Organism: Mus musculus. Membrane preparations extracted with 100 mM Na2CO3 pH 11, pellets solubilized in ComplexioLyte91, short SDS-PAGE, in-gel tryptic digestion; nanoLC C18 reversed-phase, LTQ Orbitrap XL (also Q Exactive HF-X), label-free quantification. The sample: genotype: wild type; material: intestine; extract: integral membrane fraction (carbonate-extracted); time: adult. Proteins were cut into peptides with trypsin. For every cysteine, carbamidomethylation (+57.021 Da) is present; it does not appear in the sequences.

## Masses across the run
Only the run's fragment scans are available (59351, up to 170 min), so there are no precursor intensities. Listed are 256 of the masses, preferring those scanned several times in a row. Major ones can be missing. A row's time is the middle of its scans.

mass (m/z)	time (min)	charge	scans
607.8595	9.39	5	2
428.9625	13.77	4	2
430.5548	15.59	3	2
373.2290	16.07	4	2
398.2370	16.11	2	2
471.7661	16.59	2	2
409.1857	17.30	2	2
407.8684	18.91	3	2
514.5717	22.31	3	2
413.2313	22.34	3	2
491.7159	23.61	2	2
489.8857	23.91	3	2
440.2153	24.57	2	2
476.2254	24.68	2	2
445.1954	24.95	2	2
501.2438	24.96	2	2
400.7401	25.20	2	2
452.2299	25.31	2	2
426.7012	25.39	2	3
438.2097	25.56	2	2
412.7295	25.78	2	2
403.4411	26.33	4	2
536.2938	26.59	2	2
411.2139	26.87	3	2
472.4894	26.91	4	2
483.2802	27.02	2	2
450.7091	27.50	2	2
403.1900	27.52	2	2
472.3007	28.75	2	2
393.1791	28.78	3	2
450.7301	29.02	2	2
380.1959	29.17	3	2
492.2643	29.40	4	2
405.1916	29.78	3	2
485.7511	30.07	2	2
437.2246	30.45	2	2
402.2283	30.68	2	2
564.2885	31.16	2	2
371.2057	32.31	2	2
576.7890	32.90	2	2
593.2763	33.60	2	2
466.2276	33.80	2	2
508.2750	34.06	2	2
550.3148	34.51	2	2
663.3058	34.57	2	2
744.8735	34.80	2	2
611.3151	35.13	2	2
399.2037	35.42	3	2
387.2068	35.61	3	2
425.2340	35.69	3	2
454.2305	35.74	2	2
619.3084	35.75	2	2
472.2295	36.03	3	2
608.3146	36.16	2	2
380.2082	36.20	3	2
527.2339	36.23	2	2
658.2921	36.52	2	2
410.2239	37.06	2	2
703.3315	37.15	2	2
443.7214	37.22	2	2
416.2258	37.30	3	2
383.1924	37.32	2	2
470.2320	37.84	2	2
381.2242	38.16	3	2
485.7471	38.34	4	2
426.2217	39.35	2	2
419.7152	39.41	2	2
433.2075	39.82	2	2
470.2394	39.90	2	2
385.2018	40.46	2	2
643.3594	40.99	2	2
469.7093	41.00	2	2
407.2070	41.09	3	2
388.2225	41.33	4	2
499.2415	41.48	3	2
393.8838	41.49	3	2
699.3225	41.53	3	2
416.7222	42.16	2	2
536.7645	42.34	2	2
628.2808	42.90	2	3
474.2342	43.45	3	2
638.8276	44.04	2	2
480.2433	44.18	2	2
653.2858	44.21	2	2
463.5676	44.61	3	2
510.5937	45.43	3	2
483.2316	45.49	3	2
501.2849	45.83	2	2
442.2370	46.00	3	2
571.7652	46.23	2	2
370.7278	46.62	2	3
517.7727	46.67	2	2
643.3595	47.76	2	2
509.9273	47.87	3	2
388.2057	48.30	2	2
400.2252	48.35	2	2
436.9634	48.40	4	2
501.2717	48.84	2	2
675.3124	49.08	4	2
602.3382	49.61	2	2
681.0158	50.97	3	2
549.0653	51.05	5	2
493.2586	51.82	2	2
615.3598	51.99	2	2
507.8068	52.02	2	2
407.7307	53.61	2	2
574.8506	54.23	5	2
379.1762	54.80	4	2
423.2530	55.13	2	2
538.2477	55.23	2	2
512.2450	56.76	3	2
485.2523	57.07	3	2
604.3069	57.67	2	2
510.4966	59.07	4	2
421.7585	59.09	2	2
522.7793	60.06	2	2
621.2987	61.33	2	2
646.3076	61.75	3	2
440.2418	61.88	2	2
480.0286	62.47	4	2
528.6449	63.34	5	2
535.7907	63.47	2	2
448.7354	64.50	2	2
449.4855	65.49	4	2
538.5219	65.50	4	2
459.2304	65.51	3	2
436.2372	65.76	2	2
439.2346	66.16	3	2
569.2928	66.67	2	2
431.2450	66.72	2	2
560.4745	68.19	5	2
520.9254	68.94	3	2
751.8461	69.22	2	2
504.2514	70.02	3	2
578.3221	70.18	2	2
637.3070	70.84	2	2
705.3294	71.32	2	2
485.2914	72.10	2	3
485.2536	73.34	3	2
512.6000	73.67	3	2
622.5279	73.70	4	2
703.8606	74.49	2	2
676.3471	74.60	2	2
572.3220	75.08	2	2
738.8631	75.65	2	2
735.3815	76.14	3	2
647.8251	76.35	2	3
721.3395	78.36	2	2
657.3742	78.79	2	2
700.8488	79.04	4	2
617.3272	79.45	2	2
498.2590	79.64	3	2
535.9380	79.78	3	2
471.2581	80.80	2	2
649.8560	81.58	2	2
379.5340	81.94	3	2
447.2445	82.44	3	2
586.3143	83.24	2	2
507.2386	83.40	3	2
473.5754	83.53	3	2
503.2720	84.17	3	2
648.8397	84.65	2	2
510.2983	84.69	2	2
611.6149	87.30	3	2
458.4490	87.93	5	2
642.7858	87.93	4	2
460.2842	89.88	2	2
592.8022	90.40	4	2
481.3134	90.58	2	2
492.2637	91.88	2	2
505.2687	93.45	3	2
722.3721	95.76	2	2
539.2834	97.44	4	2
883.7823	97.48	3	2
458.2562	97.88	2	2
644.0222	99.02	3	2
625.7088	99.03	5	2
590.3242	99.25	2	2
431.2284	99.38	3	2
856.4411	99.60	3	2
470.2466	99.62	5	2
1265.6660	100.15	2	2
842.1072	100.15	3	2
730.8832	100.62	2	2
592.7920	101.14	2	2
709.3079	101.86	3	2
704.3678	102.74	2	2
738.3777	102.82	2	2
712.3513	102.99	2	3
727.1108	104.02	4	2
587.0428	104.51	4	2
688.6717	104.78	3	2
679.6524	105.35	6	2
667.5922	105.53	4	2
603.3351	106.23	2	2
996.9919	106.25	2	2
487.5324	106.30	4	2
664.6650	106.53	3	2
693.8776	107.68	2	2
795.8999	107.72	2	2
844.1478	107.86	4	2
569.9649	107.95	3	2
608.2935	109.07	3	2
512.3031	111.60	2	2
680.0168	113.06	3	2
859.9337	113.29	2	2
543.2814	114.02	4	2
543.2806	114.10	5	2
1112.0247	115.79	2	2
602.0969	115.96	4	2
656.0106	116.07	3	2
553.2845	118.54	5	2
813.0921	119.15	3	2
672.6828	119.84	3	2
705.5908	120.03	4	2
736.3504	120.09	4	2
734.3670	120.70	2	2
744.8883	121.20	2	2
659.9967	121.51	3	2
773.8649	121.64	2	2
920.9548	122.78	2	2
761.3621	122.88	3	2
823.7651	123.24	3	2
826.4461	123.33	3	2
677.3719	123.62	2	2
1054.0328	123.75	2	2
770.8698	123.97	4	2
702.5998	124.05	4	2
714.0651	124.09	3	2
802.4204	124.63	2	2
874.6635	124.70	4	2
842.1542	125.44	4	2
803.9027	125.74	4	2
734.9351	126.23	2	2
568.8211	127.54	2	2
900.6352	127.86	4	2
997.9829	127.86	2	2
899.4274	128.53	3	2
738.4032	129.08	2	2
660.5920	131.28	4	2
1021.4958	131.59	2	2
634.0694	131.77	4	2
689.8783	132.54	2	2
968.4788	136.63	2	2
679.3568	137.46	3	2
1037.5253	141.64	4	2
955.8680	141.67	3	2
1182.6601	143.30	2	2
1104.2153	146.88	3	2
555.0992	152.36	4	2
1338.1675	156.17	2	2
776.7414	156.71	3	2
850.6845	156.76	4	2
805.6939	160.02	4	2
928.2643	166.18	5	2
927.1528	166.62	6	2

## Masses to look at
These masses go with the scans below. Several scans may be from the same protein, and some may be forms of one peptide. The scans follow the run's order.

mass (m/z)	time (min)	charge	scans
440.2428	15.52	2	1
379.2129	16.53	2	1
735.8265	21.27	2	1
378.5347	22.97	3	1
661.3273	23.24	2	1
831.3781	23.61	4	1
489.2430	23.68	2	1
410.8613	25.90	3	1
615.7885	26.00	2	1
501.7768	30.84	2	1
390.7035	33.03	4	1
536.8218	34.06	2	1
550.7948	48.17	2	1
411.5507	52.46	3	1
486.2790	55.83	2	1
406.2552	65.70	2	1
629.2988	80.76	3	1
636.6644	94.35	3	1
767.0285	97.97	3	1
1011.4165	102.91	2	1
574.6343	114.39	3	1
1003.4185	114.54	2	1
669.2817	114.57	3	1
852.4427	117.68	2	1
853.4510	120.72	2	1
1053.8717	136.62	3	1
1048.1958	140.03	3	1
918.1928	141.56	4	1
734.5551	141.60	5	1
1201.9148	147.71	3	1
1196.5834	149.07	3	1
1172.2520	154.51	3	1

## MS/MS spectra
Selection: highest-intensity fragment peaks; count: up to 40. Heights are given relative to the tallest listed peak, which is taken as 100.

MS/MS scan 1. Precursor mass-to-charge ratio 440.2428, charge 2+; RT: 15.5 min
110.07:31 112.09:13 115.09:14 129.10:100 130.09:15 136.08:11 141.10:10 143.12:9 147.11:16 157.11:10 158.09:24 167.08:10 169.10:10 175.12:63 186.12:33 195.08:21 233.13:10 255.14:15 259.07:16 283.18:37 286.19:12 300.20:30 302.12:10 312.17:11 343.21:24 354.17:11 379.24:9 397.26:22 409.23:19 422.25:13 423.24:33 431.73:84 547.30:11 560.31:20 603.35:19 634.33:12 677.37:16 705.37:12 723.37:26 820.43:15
Identified fragments: precursor-NH3++ at 431.73; y1+ at 175.12; y6+ at 723.37; y1-NH3+ at 158.09; y5+ at 560.31; a6+ at 677.37; immonium R-NH3 at 112.09; b6+ at 705.37; b5+ at 634.33; b4+ at 547.30; immonium Y at 136.08; y1-H2O+ at 157.11
Peptide: RYVQSAR (very high, 99%)
Protein: Lanosterol synthase (Lss, Q8BLN5)

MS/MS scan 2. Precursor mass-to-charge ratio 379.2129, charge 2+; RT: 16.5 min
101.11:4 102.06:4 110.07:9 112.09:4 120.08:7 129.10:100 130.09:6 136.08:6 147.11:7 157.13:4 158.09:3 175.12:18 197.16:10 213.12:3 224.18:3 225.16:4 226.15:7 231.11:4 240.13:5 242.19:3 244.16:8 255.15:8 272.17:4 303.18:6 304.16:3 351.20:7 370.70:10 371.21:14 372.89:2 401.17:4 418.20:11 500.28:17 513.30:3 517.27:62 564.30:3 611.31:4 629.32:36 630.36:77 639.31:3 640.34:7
Identified fragments: y1-H2O+ at 129.10; y6+ at 629.32; precursor-NH3++ at 370.70; y2+ at 244.16; y2-H2O+ at 226.15; y1+ at 147.11; y1-NH3+ at 130.09; a1+ at 101.11; b6+ at 611.31
Peptide: KSPSNPK (low, 60%) or TGVEVPR (very low, 10%) or VNSVNPK (very low, 5%)
More than one sequence is compatible with the scan.
Protein: Transcriptional regulator QRICH1 (Qrich1, Q3UA37), if the peptide is right

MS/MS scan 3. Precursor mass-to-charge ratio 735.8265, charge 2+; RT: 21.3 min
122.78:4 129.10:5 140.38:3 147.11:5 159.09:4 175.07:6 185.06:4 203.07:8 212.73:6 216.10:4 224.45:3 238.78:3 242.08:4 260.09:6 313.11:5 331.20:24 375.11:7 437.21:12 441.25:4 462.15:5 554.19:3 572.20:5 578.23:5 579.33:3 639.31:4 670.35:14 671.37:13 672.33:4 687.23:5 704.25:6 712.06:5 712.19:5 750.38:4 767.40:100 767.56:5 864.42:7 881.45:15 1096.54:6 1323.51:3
Identified fragments: y7+ at 767.40; y3+ at 331.20; y8+ at 881.45; y6+ at 670.35; QNPP internal at 437.21; b2+ at 203.07; y8-NH3+ at 864.42; b4+ at 375.11; a2+ at 175.07; b3+ at 260.09; y10+ at 1096.54; b7+ at 704.25; y1-H2O+ at 129.10; b5+ at 462.15; b7-NH3+ at 687.23; b6-H2O+ at 572.20; y1+ at 147.11; y4-H2O+ at 441.25; b2-H2O+ at 185.06; SQ internal at 216.10; b3-H2O+ at 242.08; y7-NH3+ at 750.38
Peptide: DSGDSQNPPNQPSK (very high, 99%)
Protein: Trans-Golgi network integral membrane protein 1 (Tgoln1, Q62313) (or a close relative)

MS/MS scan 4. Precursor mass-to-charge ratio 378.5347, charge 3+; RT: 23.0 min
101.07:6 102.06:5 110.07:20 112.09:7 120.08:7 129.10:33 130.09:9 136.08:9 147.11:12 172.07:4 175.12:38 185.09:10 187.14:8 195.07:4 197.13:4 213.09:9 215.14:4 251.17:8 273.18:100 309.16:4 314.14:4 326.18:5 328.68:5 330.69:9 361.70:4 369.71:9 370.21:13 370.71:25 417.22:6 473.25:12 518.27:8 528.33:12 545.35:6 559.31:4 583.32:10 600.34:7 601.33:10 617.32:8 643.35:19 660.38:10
Identified fragments: -
Peptide: unidentified

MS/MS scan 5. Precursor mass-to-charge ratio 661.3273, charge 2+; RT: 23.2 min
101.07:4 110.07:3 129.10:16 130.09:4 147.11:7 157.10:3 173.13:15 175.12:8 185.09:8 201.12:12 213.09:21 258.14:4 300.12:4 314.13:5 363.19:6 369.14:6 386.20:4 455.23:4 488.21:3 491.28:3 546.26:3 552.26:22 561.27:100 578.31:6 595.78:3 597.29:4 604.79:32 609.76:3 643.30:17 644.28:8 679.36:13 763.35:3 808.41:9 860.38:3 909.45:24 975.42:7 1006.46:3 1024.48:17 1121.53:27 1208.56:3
Identified fragments: y10++ at 561.27; y11++ at 604.79; y10+ at 1121.53; y8+ at 909.45; y10-H2O++ at 552.26; PD internal at 213.09; y9+ at 1024.48; y1-H2O+ at 129.10; a2+ at 173.13; y6+ at 679.36; b2+ at 201.12; y7+ at 808.41; SP internal at 185.09; y1+ at 147.11; y5+ at 578.31; y3+ at 363.19; PDT internal at 314.13; SPD internal at 300.12; y1-NH3+ at 130.09; y8++ at 455.23; y11-H2O++ at 595.78; y11+ at 1208.56; y4+ at 491.28; SP-CO internal at 157.10
Peptide: ISPDTETSKTDK (very high, 99%)
Protein: Trans-Golgi network integral membrane protein 1 (Tgoln1, Q62313)

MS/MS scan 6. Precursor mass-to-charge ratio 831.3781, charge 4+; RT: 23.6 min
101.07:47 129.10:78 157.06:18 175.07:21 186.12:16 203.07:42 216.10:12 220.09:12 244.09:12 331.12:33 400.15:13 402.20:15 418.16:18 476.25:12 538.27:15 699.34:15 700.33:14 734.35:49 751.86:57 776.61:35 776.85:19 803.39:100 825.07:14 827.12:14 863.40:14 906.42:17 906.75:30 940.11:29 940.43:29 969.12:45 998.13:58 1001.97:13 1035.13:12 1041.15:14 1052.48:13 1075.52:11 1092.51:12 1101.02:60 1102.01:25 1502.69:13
Identified fragments: y8+ at 803.39; y1-H2O+ at 129.10; y24++ at 1101.02; y32+++ at 998.13; y16++ at 751.86; y24+++ at 734.35; immonium Q at 101.07; y31+++ at 969.12; b2+ at 203.07; b3+ at 331.12; b29+++ at 906.75; y30+++ at 940.11; a2+ at 175.07; b4+ at 418.16; y29+++ at 906.42; GK internal at 186.12; y8++ at 402.20; y11++ at 538.27; y27+++ at 825.07; y28+++ at 863.40; precursor-NH3++++ at 827.12; y16+ at 1502.69; y23++ at 1052.48; y22++ at 1001.97; b4-H2O+ at 400.15; y24-NH3++ at 1092.51; QS internal at 216.10; y5+ at 476.25; DQ internal at 244.09; y11+ at 1075.52
Peptide: SDQSSTEDSGKPTGGNSGKPTGGDSGKPTEAGSNK (high, 90%)
Protein: Trans-Golgi network integral membrane protein 1 (Tgoln1, Q62313)

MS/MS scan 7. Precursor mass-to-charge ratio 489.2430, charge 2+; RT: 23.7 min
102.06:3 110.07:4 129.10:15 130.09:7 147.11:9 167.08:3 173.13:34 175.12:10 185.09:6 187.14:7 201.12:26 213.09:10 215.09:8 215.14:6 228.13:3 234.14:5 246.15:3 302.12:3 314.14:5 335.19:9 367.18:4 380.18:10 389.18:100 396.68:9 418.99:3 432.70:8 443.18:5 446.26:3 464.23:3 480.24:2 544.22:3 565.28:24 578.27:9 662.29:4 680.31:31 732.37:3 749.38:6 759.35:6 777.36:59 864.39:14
Compared with scan 5, this peptide measures about 344.17 Da lighter. Shared peaks include that scan's b2+ and y1+. Moved by the same mass: scan 5's y5+ to 234.14 (y2+ here), y6+ to 335.19 (y3+ here), y7+ to 464.23 (y4+ here), y8+ to 565.28 (y5+ here), y9+ to 680.31 (y6+ here).
Identified fragments: y7++ at 389.18; y7+ at 777.36; a2+ at 173.13; y6+ at 680.31; b2+ at 201.12; y5+ at 565.28; y1-H2O+ at 129.10; y8+ at 864.39; y7-H2O++ at 380.18; PD internal at 213.09; y1+ at 147.11; y3+ at 335.19; y8++ at 432.70; y1-NH3+ at 130.09; y7-H2O+ at 759.35; SP internal at 185.09; y2+ at 234.14; PDTE internal at 443.18; PDT internal at 314.14; y6-H2O+ at 662.29; y4+ at 464.23; PDTET internal at 544.22; immonium E at 102.06; SP-H2O internal at 167.08; precursor-H2O++ at 480.24
Peptide: ISPDTETSK (very high, 99%)
Protein: Trans-Golgi network integral membrane protein 1 (Tgoln1, Q62313)

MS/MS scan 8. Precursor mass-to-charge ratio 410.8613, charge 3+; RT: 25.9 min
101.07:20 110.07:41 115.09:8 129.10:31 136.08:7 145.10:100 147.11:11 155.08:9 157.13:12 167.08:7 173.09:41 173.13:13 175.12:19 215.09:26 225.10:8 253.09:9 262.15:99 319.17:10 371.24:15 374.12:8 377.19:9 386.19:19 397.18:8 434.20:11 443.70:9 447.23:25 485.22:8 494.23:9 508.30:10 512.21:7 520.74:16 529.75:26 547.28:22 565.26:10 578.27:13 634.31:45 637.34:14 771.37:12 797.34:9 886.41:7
Identified fragments: a2+ at 145.10; y2+ at 262.15; y6+ at 634.31; immonium H at 110.07; b2+ at 173.09; y10++ at 529.75; y5+ at 547.28; y1+ at 175.12; y7++ at 386.19; y10-H2O++ at 520.74; y7+ at 771.37; y4+ at 434.20; y11++ at 565.26; y8++ at 443.70; DH internal at 253.09; b2-H2O+ at 155.08; y9++ at 494.23; HS internal at 225.10; y8+ at 886.41
Peptide: TAATDHSLGDSR (very high, 99%)
Protein: Trans-Golgi network integral membrane protein 1 (Tgoln1, Q62313) (or a close relative)

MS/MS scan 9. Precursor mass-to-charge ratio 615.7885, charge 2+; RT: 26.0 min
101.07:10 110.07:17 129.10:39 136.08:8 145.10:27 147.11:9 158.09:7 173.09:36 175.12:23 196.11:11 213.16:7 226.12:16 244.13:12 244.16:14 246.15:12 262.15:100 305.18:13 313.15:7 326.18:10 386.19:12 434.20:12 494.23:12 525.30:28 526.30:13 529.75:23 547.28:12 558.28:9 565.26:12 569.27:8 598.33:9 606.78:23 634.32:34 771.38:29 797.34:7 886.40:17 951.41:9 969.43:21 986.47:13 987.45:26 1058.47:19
The same neutral mass as scan 8, at another charge and at about the same time. Shared peaks include scan 8's y5+, y6+, y7+, y7++, y8+, y9++, y10++ and y11++.
Identified fragments: y2+ at 262.15; b2+ at 173.09; y6+ at 634.32; y7+ at 771.38; a2+ at 145.10; y9+ at 987.45; y1+ at 175.12; precursor-H2O++ at 606.78; y10++ at 529.75; b10+ at 969.43; y10+ at 1058.47; y8+ at 886.40; immonium H at 110.07; b3-H2O+ at 226.12; y7++ at 386.19; y11++ at 565.26; y5+ at 547.28; y4+ at 434.20; y9++ at 494.23; b3+ at 244.13; b10-H2O+ at 951.41; y1-NH3+ at 158.09
Peptide: TAATDHSLGDSR (very high, 99%)
Protein: Trans-Golgi network integral membrane protein 1 (Tgoln1, Q62313) (or a close relative)

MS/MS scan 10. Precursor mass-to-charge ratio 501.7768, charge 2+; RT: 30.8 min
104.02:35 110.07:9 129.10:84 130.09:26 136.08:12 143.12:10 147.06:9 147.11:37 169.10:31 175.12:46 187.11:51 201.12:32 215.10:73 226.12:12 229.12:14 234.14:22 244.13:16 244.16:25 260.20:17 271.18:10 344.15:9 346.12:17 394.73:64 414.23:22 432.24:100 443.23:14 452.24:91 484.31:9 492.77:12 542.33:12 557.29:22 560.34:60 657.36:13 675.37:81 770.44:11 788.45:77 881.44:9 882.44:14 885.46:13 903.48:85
Identified fragments: y4+ at 432.24; y8++ at 452.24; y8+ at 903.48; y1-H2O+ at 129.10; y6+ at 675.37; y7+ at 788.45; b2+ at 215.10; y7++ at 394.73; y5+ at 560.34; a2+ at 187.11; y1+ at 147.11; DL-CO internal at 201.12; y1-NH3+ at 130.09; y2+ at 234.14; y4-H2O+ at 414.23; DK internal at 244.13; DL internal at 229.12; y8-H2O+ at 885.46; y6-H2O+ at 657.36; precursor-H2O++ at 492.77; y5-H2O+ at 542.33; y7-H2O+ at 770.44; DLD internal at 344.15
Peptide: VDLDKPTSK (very high, 99%)
Protein: Trans-Golgi network integral membrane protein 1 (Tgoln1, Q62313) (or a close relative)

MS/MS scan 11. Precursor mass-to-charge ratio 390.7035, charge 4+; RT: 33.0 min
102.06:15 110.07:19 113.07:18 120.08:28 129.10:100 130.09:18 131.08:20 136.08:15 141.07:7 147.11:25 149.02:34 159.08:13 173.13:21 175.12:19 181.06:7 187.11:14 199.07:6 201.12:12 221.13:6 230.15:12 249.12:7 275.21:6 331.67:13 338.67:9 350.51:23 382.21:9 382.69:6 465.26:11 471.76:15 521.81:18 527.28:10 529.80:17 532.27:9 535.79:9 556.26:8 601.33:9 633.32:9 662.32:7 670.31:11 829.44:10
Identified fragments: -
Peptide: no reliable match

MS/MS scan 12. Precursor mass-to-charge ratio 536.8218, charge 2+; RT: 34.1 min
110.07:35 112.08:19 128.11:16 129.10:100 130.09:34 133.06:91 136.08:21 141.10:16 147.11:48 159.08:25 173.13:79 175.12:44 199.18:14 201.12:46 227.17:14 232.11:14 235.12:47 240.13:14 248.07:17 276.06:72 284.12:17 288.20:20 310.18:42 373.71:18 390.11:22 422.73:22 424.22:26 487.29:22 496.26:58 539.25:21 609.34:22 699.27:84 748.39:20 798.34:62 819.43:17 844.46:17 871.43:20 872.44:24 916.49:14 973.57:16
Identified fragments: y1-H2O+ at 129.10; a2+ at 173.13; y1+ at 147.11; b2+ at 201.12; y1-NH3+ at 130.09; y8++ at 487.29; y8+ at 973.57
Peptide: VTNQELLKK (high, 90%)
Protein: Transmembrane protein 214 (Tmem214, Q8BM55)
Probably mixed in: DCVCDNYK (2+), giving b2+ at 276.06; y2+ at 310.18; y3+ at 424.22; y4+ at 539.25; y5+ at 699.27; y6+ at 798.34

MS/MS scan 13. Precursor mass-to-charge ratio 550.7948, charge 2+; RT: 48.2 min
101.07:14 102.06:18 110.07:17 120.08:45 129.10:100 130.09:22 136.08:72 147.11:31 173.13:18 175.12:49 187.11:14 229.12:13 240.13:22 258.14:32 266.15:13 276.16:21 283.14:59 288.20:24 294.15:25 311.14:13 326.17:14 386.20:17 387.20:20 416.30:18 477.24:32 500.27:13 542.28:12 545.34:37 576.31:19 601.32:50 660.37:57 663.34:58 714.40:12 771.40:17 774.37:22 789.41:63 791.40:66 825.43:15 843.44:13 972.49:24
Identified fragments: y1-H2O+ at 129.10; y5+ at 601.32; b2+ at 258.14; y1+ at 147.11; y8+ at 972.49; b2-H2O+ at 240.13; y1-NH3+ at 130.09; y2+ at 276.16; immonium E at 102.06; b7+ at 825.43; PLD internal at 326.17; y7+ at 843.44; b4+ at 500.27; precursor-NH3++ at 542.28; y6+ at 714.40
Peptide: KEELPLDEK (very high, 99%)
Protein: Interleukin-13 receptor subunit alpha-1 (Il13ra1, O09030)
Probably mixed in: YFQSVTSNR (2+), giving y1+ at 175.12; b2+ at 311.14; y4+ at 477.24; y5+ at 576.31; y6+ at 663.34; y7+ at 791.40

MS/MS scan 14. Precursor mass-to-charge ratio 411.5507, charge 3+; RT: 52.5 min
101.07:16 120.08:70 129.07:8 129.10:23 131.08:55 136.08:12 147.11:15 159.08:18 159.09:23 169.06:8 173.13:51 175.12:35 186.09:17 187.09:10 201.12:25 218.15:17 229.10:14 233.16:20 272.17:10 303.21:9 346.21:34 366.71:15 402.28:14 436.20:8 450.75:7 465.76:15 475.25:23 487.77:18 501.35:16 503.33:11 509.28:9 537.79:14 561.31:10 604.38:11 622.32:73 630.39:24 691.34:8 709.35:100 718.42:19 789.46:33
Identified fragments: a2+ at 131.08; y1+ at 175.12; y5+ at 630.39; immonium W at 159.09; b2+ at 159.08; y4+ at 501.35; y8++ at 465.76; y3+ at 402.28; y10++ at 537.79; y9++ at 509.28; y2+ at 303.21
Peptide: SAGSGGWEVVKR (very high, 99%)
Protein: Transmembrane protein 214 (Tmem214, Q8BM55)
Probably mixed in: IFGQANTSLKR (3+), giving y4+ at 503.33; y5+ at 604.38; y6+ at 718.42; y7+ at 789.46

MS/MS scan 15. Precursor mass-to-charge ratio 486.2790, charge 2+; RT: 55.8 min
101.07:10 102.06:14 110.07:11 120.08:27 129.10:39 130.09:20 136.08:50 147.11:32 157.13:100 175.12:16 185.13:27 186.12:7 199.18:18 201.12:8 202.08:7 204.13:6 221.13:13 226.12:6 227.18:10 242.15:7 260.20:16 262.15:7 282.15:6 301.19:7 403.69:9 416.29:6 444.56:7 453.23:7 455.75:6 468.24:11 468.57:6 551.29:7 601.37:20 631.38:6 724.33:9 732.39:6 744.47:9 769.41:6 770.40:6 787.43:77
Identified fragments: a2+ at 157.13; y8+ at 787.43; y1-H2O+ at 129.10; y1+ at 147.11; b2+ at 185.13; y6+ at 601.37; y1-NH3+ at 130.09; y2+ at 260.20; immonium E at 102.06; y6++ at 301.19; b3+ at 242.15; y8-NH3+ at 770.40; y4+ at 416.29
Peptide: ALGEANGVLK (very high, 99%)
Protein: Transmembrane protein 214 (Tmem214, Q8BM55)

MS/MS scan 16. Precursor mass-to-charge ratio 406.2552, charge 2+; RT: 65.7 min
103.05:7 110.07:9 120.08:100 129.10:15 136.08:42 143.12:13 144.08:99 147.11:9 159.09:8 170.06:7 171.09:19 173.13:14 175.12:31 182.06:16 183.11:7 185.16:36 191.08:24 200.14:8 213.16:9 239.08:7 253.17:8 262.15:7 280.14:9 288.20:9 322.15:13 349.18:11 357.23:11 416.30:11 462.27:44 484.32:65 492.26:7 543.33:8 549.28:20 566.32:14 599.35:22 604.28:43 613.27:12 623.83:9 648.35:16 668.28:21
Identified fragments: y4+ at 484.32; a2+ at 185.16; y1+ at 175.12; y5+ at 599.35; y2+ at 288.20; b2+ at 213.16
Peptide: LVDPVLR (high, 95%)
Protein: Solute carrier family 15 member 4 (Slc15a4, Q91W98)

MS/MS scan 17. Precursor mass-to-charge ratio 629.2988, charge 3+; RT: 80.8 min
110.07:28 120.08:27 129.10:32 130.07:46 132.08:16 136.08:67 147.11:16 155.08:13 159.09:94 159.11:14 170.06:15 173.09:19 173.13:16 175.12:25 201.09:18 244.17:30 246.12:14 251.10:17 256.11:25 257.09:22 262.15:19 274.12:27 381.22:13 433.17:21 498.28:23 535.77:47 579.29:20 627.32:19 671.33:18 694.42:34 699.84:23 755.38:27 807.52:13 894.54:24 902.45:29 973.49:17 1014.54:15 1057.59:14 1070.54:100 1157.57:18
Identified fragments: y9+ at 1070.54; immonium W at 159.09; y9++ at 535.77; y7+ at 902.45; immonium H at 110.07; immonium F at 120.08; y6+ at 755.38; b2+ at 274.12; y1+ at 175.12; b2-H2O+ at 256.11; y4+ at 498.28; y13++ at 699.84; y10++ at 579.29; y5+ at 627.32; y2+ at 262.15; y10+ at 1157.57; y12++ at 671.33; y8+ at 973.49; a2+ at 246.12; GP internal at 155.08
Peptide: WSVDGPSSPAFQEHVSR (very high, 99%)
Protein: Lanosterol synthase (Lss, Q8BLN5)

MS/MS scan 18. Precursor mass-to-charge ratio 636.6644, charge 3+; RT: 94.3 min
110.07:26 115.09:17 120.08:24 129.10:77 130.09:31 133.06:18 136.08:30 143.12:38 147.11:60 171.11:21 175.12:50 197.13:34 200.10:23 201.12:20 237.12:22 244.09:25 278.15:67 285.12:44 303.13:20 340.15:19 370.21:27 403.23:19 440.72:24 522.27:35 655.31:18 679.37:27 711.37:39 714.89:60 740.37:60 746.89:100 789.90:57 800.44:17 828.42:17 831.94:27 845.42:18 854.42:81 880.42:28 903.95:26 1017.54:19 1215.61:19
Identified fragments: y13++ at 746.89; y1-H2O+ at 129.10; y2+ at 278.15; y1+ at 147.11; y13-CH4SO++ at 714.89; b4-H2O+ at 285.12; y12++ at 711.37; y1-NH3+ at 130.09; y12-CH4SO++ at 679.37; y15++ at 831.94; b4+ at 303.13
Peptide: SGTGIAAM[+15.9949]SVMRPELIMK (moderate, 70%) or SGTGIAAMSVM[+15.9949]RPELIMK (very low, 15%)
The doubt is over which residue is modified.
Protein: V-type proton ATPase 16 kDa proteolipid subunit c (Atp6v0c, P63082)

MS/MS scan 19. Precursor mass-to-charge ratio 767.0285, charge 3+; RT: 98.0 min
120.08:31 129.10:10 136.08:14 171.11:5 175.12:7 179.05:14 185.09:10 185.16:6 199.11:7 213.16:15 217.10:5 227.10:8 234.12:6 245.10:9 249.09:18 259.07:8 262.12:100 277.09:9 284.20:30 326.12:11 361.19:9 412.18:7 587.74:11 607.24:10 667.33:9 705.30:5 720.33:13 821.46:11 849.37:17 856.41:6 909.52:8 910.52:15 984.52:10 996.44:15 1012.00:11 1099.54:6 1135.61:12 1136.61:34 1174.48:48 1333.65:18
Identified fragments: y11+ at 1333.65; a2+ at 249.09; immonium Y at 136.08; y17++ at 1012.00; y7+ at 821.46; y8+ at 984.52; b2+ at 277.09; y11++ at 667.33; b2-H2O+ at 259.07; y1+ at 175.12; y14++ at 856.41; y9+ at 1099.54
Peptide: M[+15.9949]EPTLSQYPHDYPYSLVSR (high, 90%)
Protein: Transmembrane protein 214 (Tmem214, Q8BM55)

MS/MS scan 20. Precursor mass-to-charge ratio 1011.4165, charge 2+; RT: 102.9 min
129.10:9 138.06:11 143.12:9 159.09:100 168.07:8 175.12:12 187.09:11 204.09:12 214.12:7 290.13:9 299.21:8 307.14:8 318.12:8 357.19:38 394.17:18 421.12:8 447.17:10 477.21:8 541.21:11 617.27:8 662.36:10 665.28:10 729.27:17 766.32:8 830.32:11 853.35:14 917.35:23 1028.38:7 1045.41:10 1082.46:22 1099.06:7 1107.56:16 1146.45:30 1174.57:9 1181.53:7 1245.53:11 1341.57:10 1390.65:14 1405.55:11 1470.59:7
Identified fragments: immonium W at 159.09; b3+ at 357.19; y10+ at 1146.45; y8+ at 917.35; y10-CH4SO+ at 1082.46; y3+ at 394.17; y6+ at 729.27; y8-CH4SO+ at 853.35; y11+ at 1245.53; y7+ at 830.32; y12+ at 1405.55; y4+ at 541.21; y6-CH4SO+ at 665.28; WME internal at 447.17; y9+ at 1045.41; a2+ at 143.12; y1-H2O+ at 129.10; WM-CO internal at 290.13; b5+ at 617.27; y4-CH4SO+ at 477.21; WM internal at 318.12; y2+ at 307.14; y7-CH4SO+ at 766.32; MEC internal at 421.12; y9-NH3+ at 1028.38; y13-CH4SO+ at 1470.59; y11-CH4SO+ at 1181.53
Peptide: GLWMECVTQSTGMM[+15.9949]SCK (high, 90%) or GLWMECVTQSTGM[+15.9949]MSCK (very low, 10%)
The doubt is over which residue is modified.
Protein: Claudin-7 (Cldn7, Q9Z261)

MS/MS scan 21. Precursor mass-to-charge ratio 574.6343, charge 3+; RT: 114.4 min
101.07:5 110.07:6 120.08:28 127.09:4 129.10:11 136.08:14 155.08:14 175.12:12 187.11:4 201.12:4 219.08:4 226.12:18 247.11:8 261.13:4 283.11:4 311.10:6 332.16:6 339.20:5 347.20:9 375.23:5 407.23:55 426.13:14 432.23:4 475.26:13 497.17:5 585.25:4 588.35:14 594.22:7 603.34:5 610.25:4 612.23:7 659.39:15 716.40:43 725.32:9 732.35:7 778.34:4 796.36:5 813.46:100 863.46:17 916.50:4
Identified fragments: y8+ at 813.46; y8++ at 407.23; y7+ at 716.40; PGA internal at 226.12; y6+ at 659.39; b3+ at 426.13; immonium Y at 136.08; PG internal at 155.08; y5+ at 588.35; y4+ at 475.26; y1+ at 175.12; b6+ at 725.32; y3+ at 347.20; b2-CH4SO+ at 247.11; b5-H2O+ at 594.22; b5+ at 612.23; b2+ at 311.10; b7+ at 796.36; immonium Q at 101.07; ALPG internal at 339.20; b7-H2O+ at 778.34; PG-CO internal at 127.09; SV internal at 187.11; a2+ at 283.11
Peptide: M[+15.9949]YDSVLALPGALQATR (very high, 99%)
Protein: Claudin-7 (Cldn7, Q9Z261)

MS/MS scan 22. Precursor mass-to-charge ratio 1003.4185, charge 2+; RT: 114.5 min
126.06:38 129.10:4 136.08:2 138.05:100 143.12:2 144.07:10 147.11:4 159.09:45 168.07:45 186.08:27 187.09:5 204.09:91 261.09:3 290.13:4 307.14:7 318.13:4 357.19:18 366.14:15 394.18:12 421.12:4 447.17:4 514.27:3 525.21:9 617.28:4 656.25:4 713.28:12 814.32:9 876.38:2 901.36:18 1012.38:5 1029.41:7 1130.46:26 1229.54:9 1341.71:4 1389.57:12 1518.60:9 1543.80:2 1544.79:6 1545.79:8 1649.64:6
Compared with scan 20, the neutral mass is about 16.00 Da lighter. Recurring here: scan 20's b3+, b5+, y2+ and y3+. Moved by the same mass: that scan's y4+ to 525.21, y6+ to 713.28, y7+ to 814.32, y8+ to 901.36, y9+ to 1029.41.
Identified fragments: immonium W at 159.09; y10+ at 1130.46; y8+ at 901.36; b3+ at 357.19; y3+ at 394.18; y12+ at 1389.57; y6+ at 713.28; y4+ at 525.21; y7+ at 814.32; y13+ at 1518.60; y11+ at 1229.54; y2+ at 307.14; y9+ at 1029.41; y14+ at 1649.64; y9-NH3+ at 1012.38; y1-H2O+ at 129.10; WME internal at 447.17; y1+ at 147.11; y5+ at 656.25; b5+ at 617.28; MEC internal at 421.12; b7+ at 876.38; a2+ at 143.12
Peptide: GLWMECVTQSTGMMSCK (very high, 99%)
Protein: Claudin-7 (Cldn7, Q9Z261)

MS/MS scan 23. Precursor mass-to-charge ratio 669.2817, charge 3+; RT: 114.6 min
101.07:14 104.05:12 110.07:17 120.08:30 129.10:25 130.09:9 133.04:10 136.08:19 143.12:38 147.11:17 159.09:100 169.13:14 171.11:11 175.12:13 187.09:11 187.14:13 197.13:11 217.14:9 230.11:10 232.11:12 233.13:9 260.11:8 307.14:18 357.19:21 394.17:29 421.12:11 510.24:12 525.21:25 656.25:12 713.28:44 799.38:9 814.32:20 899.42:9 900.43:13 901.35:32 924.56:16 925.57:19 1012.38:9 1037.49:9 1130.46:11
Same neutral mass as scan 22, at another charge and at about the same time. Shared peaks include that scan's y2+, y3+, y4+, y5+, y6+, y7+, y8+ and y10+.
Identified fragments: immonium W at 159.09; y6+ at 713.28; a2+ at 143.12; y8+ at 901.35; y3+ at 394.17; y4+ at 525.21; y1-H2O+ at 129.10; b3+ at 357.19; y7+ at 814.32; y2+ at 307.14; y1+ at 147.11; immonium Q at 101.07; immonium M at 104.05; y5+ at 656.25; CV-CO internal at 232.11; b2+ at 171.11; y10+ at 1130.46; MEC internal at 421.12; TQ internal at 230.11; immonium C(cam) at 133.04; y9-NH3+ at 1012.38; y1-NH3+ at 130.09; CV internal at 260.11
Peptide: GLWMECVTQSTGMMSCK (very high, 99%)
Protein: Claudin-7 (Cldn7, Q9Z261)

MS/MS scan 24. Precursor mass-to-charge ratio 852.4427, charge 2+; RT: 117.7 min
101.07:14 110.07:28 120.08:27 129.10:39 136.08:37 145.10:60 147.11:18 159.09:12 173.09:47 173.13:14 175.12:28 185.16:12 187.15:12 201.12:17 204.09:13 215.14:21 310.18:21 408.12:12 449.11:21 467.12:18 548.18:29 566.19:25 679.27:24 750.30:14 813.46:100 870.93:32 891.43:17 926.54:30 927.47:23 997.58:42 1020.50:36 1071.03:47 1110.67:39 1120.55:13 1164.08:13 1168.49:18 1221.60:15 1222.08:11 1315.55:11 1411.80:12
Identified fragments: y8+ at 813.46; y10+ at 997.58; y11+ at 1110.67; immonium Y at 136.08; y9+ at 926.54; y1+ at 175.12; b8+ at 891.43; immonium Q at 101.07; b3+ at 408.12
Peptide: M[+15.9949]YD[-18.0106]SVLALPGALQATR (very low, 35%)
Protein: Claudin-7 (Cldn7, Q9Z261), if the peptide is right

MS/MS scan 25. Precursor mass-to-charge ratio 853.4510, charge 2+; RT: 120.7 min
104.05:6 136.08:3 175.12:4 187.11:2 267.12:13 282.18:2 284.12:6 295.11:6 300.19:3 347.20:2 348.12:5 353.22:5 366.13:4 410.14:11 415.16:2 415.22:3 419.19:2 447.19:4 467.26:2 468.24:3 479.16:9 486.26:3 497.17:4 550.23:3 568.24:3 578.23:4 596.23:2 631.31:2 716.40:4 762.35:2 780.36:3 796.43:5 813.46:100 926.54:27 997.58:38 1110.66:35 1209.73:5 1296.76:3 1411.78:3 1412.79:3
Relative to scan 21, the neutral mass is about 15.99 Da lighter. Recurring here: scan 21's y1+, y3+, y7+ and y8+. Shifted by that mass: that scan's b2+ to 295.11, b3+ to 410.14, b5+ to 596.23, b7+ to 780.36.
Identified fragments: y8+ at 813.46; y10+ at 997.58; y11+ at 1110.66; y9+ at 926.54; a2+ at 267.12; b3+ at 410.14; b4-H2O+ at 479.16; b2+ at 295.11; immonium M at 104.05; y12+ at 1209.73; YDS-H2O internal at 348.12; y8-NH3+ at 796.43; b4+ at 497.17; y1+ at 175.12; y7+ at 716.40; YDS internal at 366.13; b5-H2O+ at 578.23; a5+ at 568.24; immonium Y at 136.08; SVL internal at 300.19; y14+ isotope at 1412.79; y13+ at 1296.76; y14+ at 1411.78; DSVL internal at 415.22; b7+ at 780.36; ALP internal at 282.18; SV internal at 187.11; b7-H2O+ at 762.35; b5+ at 596.23; y3+ at 347.20; PGALQ internal at 467.26
Peptide: MYDSVLALPGALQATR (very high, 99%)
Protein: Claudin-7 (Cldn7, Q9Z261)

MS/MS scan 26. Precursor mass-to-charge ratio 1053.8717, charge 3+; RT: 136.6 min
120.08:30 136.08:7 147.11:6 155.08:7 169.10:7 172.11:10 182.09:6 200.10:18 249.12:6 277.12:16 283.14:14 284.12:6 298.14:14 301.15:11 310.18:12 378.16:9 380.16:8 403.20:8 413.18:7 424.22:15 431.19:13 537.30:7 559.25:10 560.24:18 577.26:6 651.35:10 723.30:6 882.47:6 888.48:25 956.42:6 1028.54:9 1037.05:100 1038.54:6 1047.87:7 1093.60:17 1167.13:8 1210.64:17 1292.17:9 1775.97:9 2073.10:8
Identified fragments: y19++ at 1037.05; immonium F at 120.08; y16++ at 888.48; b5-NH3+ at 560.24; b2+ at 200.10; y22++ at 1210.64; y20++ at 1093.60; FE internal at 277.12; y3+ at 424.22; PAE internal at 298.14; b3-H2O+ at 283.14; b4-NH3+ at 431.19; y2+ at 310.18; b3+ at 301.15; y5+ at 651.35; b5-H2O+ at 559.25; a2+ at 172.11; y19-NH3++ at 1028.54; y16+ at 1775.97; y23++ at 1292.17; TFE internal at 378.16; y21++ at 1167.13; y19+ at 2073.10; PA internal at 169.10; y4+ at 537.30; immonium Y at 136.08; precursor-H2O+++ at 1047.87; TF internal at 249.12; b3-NH3+ at 284.12; b5+ at 577.26; b8-H2O+ at 956.42; y1+ at 147.11; b2-H2O+ at 182.09; b6-NH3+ at 723.30
Peptide: QATFEYSFIPAEPMGGRPFGLVINLNYK (high, 90%)
Protein: Translocon-associated protein subunit alpha (Ssr1, Q9CY50)

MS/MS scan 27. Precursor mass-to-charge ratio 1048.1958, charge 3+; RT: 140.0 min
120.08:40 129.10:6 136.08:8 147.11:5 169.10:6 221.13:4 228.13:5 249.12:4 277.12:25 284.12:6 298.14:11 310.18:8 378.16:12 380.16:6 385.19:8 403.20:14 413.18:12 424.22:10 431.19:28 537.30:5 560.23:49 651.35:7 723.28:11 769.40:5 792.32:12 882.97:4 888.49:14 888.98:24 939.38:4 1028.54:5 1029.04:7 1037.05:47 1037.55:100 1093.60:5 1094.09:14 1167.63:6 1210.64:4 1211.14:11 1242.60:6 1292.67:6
Relative to scan 26, the neutral mass is about 17.03 Da lighter. Shared peaks include that scan's y2+, y3+, y4+, y5+, y16++, y19++, y20++ and y22++. Moved by the same mass: that scan's b3+ to 284.12, b5+ to 560.23.
Identified fragments: y19++ isotope at 1037.55; b5+ at 560.23; y19++ at 1037.05; immonium F at 120.08; b4+ at 431.19; FE internal at 277.12; y16++ isotope at 888.98; a4+ at 403.20; y16++ at 888.49; b7-H2O+ at 792.32; TFE internal at 378.16; b4-H2O+ at 413.18; PAE internal at 298.14; y22++ isotope at 1211.14; y3+ at 424.22; y2+ at 310.18; immonium Y at 136.08; y19-NH3++ isotope at 1029.04; y5+ at 651.35; PA internal at 169.10; b3+ at 284.12; y1-H2O+ at 129.10; IN internal at 228.13; y20++ at 1093.60; y19-NH3++ at 1028.54; y1+ at 147.11; y4+ at 537.30; y22++ at 1210.64; b8-H2O+ at 939.38; TF-CO internal at 221.13; TF internal at 249.12
Peptide: [-17.0265]-QATFEYSFIPAEPMGGRPFGLVINLNYK (high, 90%)
Protein: Translocon-associated protein subunit alpha (Ssr1, Q9CY50)

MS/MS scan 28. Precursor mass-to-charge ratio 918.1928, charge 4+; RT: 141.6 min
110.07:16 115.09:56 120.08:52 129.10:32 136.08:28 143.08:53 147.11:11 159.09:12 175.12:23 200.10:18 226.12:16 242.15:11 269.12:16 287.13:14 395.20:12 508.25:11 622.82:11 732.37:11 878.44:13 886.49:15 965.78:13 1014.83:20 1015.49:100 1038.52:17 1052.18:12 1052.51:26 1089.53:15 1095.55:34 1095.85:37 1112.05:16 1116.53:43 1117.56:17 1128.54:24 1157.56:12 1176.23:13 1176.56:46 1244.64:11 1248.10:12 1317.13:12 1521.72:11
Identified fragments: y9+ at 1015.49; a2+ at 115.09; b2+ at 143.08; immonium F at 120.08; y30+++ isotope at 1176.56; y10+ at 1116.53; immonium Y at 136.08; y1+ at 175.12; b3+ at 200.10; b4-H2O+ at 269.12; immonium H at 110.07; b4+ at 287.13; y30+++ at 1176.23; y21++ at 1248.10; y3+ at 395.20; y26+++ at 1052.18; y11++ at 622.82; y9++ at 508.25; y6+ at 732.37; y11+ at 1244.64; LQ internal at 242.15
Peptide: AAGSVELFFDHCLFTMLQELDKTPGESLHGYR picked at isotope +1 (moderate, 75%) or AAGSVELFFDHCLFTMLQ[+0.9840]ELDKTPGESLHGYR (very low, 15%)
Either deamidation, or the instrument picked a heavier isotope.
Protein: Transmembrane protein 214 (Tmem214, Q8BM55)

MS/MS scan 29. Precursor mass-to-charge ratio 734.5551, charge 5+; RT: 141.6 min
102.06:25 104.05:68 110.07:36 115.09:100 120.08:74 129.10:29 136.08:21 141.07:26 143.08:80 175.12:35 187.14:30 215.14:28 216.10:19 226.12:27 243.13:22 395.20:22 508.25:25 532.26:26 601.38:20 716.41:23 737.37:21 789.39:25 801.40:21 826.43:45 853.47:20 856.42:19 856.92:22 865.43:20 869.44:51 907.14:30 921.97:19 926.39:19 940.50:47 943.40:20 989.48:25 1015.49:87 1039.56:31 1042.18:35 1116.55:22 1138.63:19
Identified fragments: a2+ at 115.09; y9+ at 1015.49; b2+ at 143.08; immonium F at 120.08; immonium M at 104.05; immonium H at 110.07; y1+ at 175.12; EL-CO internal at 215.14; y4+ at 532.26; immonium E at 102.06; y9++ at 508.25; y10+ at 1116.55; y15-NH3++ at 856.92; EL internal at 243.13; y3+ at 395.20; immonium Y at 136.08; y14++ at 801.40; y15++ at 865.43; AGS internal at 216.10; y15-H2O++ at 856.42; y16++ at 921.97
Peptide: AAGSVELFFDHCLFTMLQELDKTPGESLHGYR (high, 90%)
Protein: Transmembrane protein 214 (Tmem214, Q8BM55)

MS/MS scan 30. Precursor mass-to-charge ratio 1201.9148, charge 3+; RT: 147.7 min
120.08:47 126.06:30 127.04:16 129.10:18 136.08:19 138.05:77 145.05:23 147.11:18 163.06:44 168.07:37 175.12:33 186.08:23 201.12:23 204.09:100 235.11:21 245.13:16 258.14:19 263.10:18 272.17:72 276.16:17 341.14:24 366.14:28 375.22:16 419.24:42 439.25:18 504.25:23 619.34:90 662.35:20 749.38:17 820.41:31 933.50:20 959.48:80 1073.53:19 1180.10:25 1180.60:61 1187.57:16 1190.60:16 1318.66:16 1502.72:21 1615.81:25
Identified fragments: y2+ at 272.17; immonium F at 120.08; y3+ at 419.24; y1+ at 175.12; y6+ at 820.41; a2+ at 235.11; y7+ at 933.50; immonium Y at 136.08; b2+ at 263.10; PLLD internal at 439.25; y9+ at 1190.60; y10+ at 1318.66
Peptide: DFFPLLDFAYM[+15.9949]PNNSLSPSLQEQLCQLFPR (high, 90%)
Protein: Transmembrane protein 214 (Tmem214, Q8BM55)

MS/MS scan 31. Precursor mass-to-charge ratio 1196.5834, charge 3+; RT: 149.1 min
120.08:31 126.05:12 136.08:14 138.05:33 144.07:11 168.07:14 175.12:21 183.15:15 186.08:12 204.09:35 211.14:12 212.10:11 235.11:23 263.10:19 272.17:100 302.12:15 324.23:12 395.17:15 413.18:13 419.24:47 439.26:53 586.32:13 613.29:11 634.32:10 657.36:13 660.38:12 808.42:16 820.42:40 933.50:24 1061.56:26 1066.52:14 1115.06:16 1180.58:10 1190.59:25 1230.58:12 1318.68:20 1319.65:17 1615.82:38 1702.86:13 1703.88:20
Against scan 30, the neutral mass is about 15.99 Da lighter. Shared peaks include that scan's b2+, y1+, y2+, y3+, y6+, y7+ and y9+.
Identified fragments: y2+ at 272.17; PLLD internal at 439.26; y3+ at 419.24; y6+ at 820.42; y13+ at 1615.82; immonium F at 120.08; y8+ at 1061.56; y9+ at 1190.59; y7+ at 933.50; a2+ at 235.11; y1+ at 175.12; b2+ at 263.10; y13++ at 808.42; PL-CO internal at 183.15; b9+ at 1066.52; immonium Y at 136.08; PNNS internal at 413.18; y14+ at 1702.86; PLLDF internal at 586.32; PLLDFA internal at 657.36; PL internal at 211.14; y5+ at 660.38; PLL internal at 324.23; PN internal at 212.10; PNNSLS internal at 613.29
Peptide: DFFPLLDFAYMPNNSLSPSLQEQLCQLFPR (high, 90%)
Protein: Transmembrane protein 214 (Tmem214, Q8BM55)

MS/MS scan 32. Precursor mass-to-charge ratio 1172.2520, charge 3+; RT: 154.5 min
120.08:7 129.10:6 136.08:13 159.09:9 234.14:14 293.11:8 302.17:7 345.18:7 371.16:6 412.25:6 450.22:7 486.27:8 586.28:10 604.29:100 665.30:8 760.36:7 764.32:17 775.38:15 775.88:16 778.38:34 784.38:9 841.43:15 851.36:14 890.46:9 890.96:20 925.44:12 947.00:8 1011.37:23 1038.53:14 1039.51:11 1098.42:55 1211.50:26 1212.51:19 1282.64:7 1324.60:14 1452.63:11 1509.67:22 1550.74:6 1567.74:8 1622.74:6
Identified fragments: y6+ at 604.29; y10+ at 1098.42; b7+ at 778.38; y11+ at 1211.50; y9+ at 1011.37; y15+ at 1509.67; y7+ at 764.32; y12+ at 1324.60; y8+ at 851.36; y2+ at 234.14; b9+ at 1038.53; immonium Y at 136.08; b8+ at 925.44; y14+ at 1452.63; y6-H2O+ at 586.28; immonium W at 159.09; b2+ at 293.11; b15+ at 1567.74; b6+ at 665.30; immonium F at 120.08; b7-H2O+ at 760.36; y4+ at 450.22; y3-H2O+ at 345.18; PGSE internal at 371.16; y1-H2O+ at 129.10; y16+ at 1622.74
Peptide: YEFGPAIFIGWAGSALVLLGGALLSCSCPGSESK (very high, 99%)
Protein: Claudin-7 (Cldn7, Q9Z261)

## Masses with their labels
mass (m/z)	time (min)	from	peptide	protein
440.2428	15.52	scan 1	RYVQSAR	Lss
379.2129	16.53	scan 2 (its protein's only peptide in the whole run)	KSPSNPK (uncertain)	Qrich1, if the peptide is right (rests on one peptide)
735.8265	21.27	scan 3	DSGDSQNPPNQPSK	Tgoln1 (or a close relative)
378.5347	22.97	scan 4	not assigned	-
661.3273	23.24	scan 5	ISPDTETSKTDK	Tgoln1
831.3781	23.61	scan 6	SDQSSTEDSGKPTGGNSGKPTGGDSGKPTEAGSNK	Tgoln1
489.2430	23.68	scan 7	ISPDTETSK	Tgoln1
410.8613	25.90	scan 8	TAATDHSLGDSR	Tgoln1 (or a close relative)
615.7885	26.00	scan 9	TAATDHSLGDSR	Tgoln1 (or a close relative)
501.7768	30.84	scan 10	VDLDKPTSK	Tgoln1 (or a close relative)
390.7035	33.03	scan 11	not assigned	-
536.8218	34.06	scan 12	VTNQELLKK	Tmem214
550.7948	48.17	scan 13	KEELPLDEK	Il13ra1
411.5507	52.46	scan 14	SAGSGGWEVVKR	Tmem214
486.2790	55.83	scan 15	ALGEANGVLK	Tmem214
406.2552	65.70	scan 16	LVDPVLR	Slc15a4
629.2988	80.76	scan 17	WSVDGPSSPAFQEHVSR	Lss
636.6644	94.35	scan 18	SGTGIAAM[+15.9949]SVMRPELIMK (site uncertain)	Atp6v0c
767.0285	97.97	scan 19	M[+15.9949]EPTLSQYPHDYPYSLVSR	Tmem214
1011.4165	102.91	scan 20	GLWMECVTQSTGMM[+15.9949]SCK (site uncertain)	Cldn7
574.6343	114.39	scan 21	M[+15.9949]YDSVLALPGALQATR	Cldn7
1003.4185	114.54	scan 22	GLWMECVTQSTGMMSCK	Cldn7
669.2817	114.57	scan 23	GLWMECVTQSTGMMSCK	Cldn7
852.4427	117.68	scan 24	M[+15.9949]YD[-18.0106]SVLALPGALQATR (only a guess)	Cldn7, if the peptide is right
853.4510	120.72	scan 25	MYDSVLALPGALQATR	Cldn7
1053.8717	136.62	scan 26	QATFEYSFIPAEPMGGRPFGLVINLNYK	Ssr1
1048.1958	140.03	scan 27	[-17.0265]-QATFEYSFIPAEPMGGRPFGLVINLNYK	Ssr1
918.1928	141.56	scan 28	AAGSVELFFDHCLFTMLQELDKTPGESLHGYR picked at isotope +1 (uncertain)	Tmem214
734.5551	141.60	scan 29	AAGSVELFFDHCLFTMLQELDKTPGESLHGYR	Tmem214
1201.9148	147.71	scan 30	DFFPLLDFAYM[+15.9949]PNNSLSPSLQEQLCQLFPR	Tmem214
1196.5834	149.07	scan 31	DFFPLLDFAYMPNNSLSPSLQEQLCQLFPR	Tmem214
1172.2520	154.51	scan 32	YEFGPAIFIGWAGSALVLLGGALLSCSCPGSESK	Cldn7

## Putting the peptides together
- Scans 1 and 17: 2 peptides of Lanosterol synthase (Lss, Q8BLN5). These scans cover residues 349-365 and 641-647 of its 733 residues.
- Scans 3, 5, 6, 7, 8, 9 and 10: 6 peptides of Trans-Golgi network integral membrane protein 1 (Tgoln1, Q62313). These scans cover residues 27-40, 88-99, 126-160 and 172-192 of its 353 residues. 3 of the peptides could also come from a close relative.
- Scans 12, 14, 15, 19, 28, 29, 30 and 31: 6 peptides of Transmembrane protein 214 (Tmem214, Q8BM55). These scans cover residues 5-16, 37-46, 158-176, 189-220, 319-348 and 445-453 of its 687 residues.
- Scans 20, 21, 22, 23, 25 and 32: 3 peptides of Claudin-7 (Cldn7, Q9Z261). These scans cover residues 49-81 and 159-192 of its 211 residues. Scan 24 may belong here too.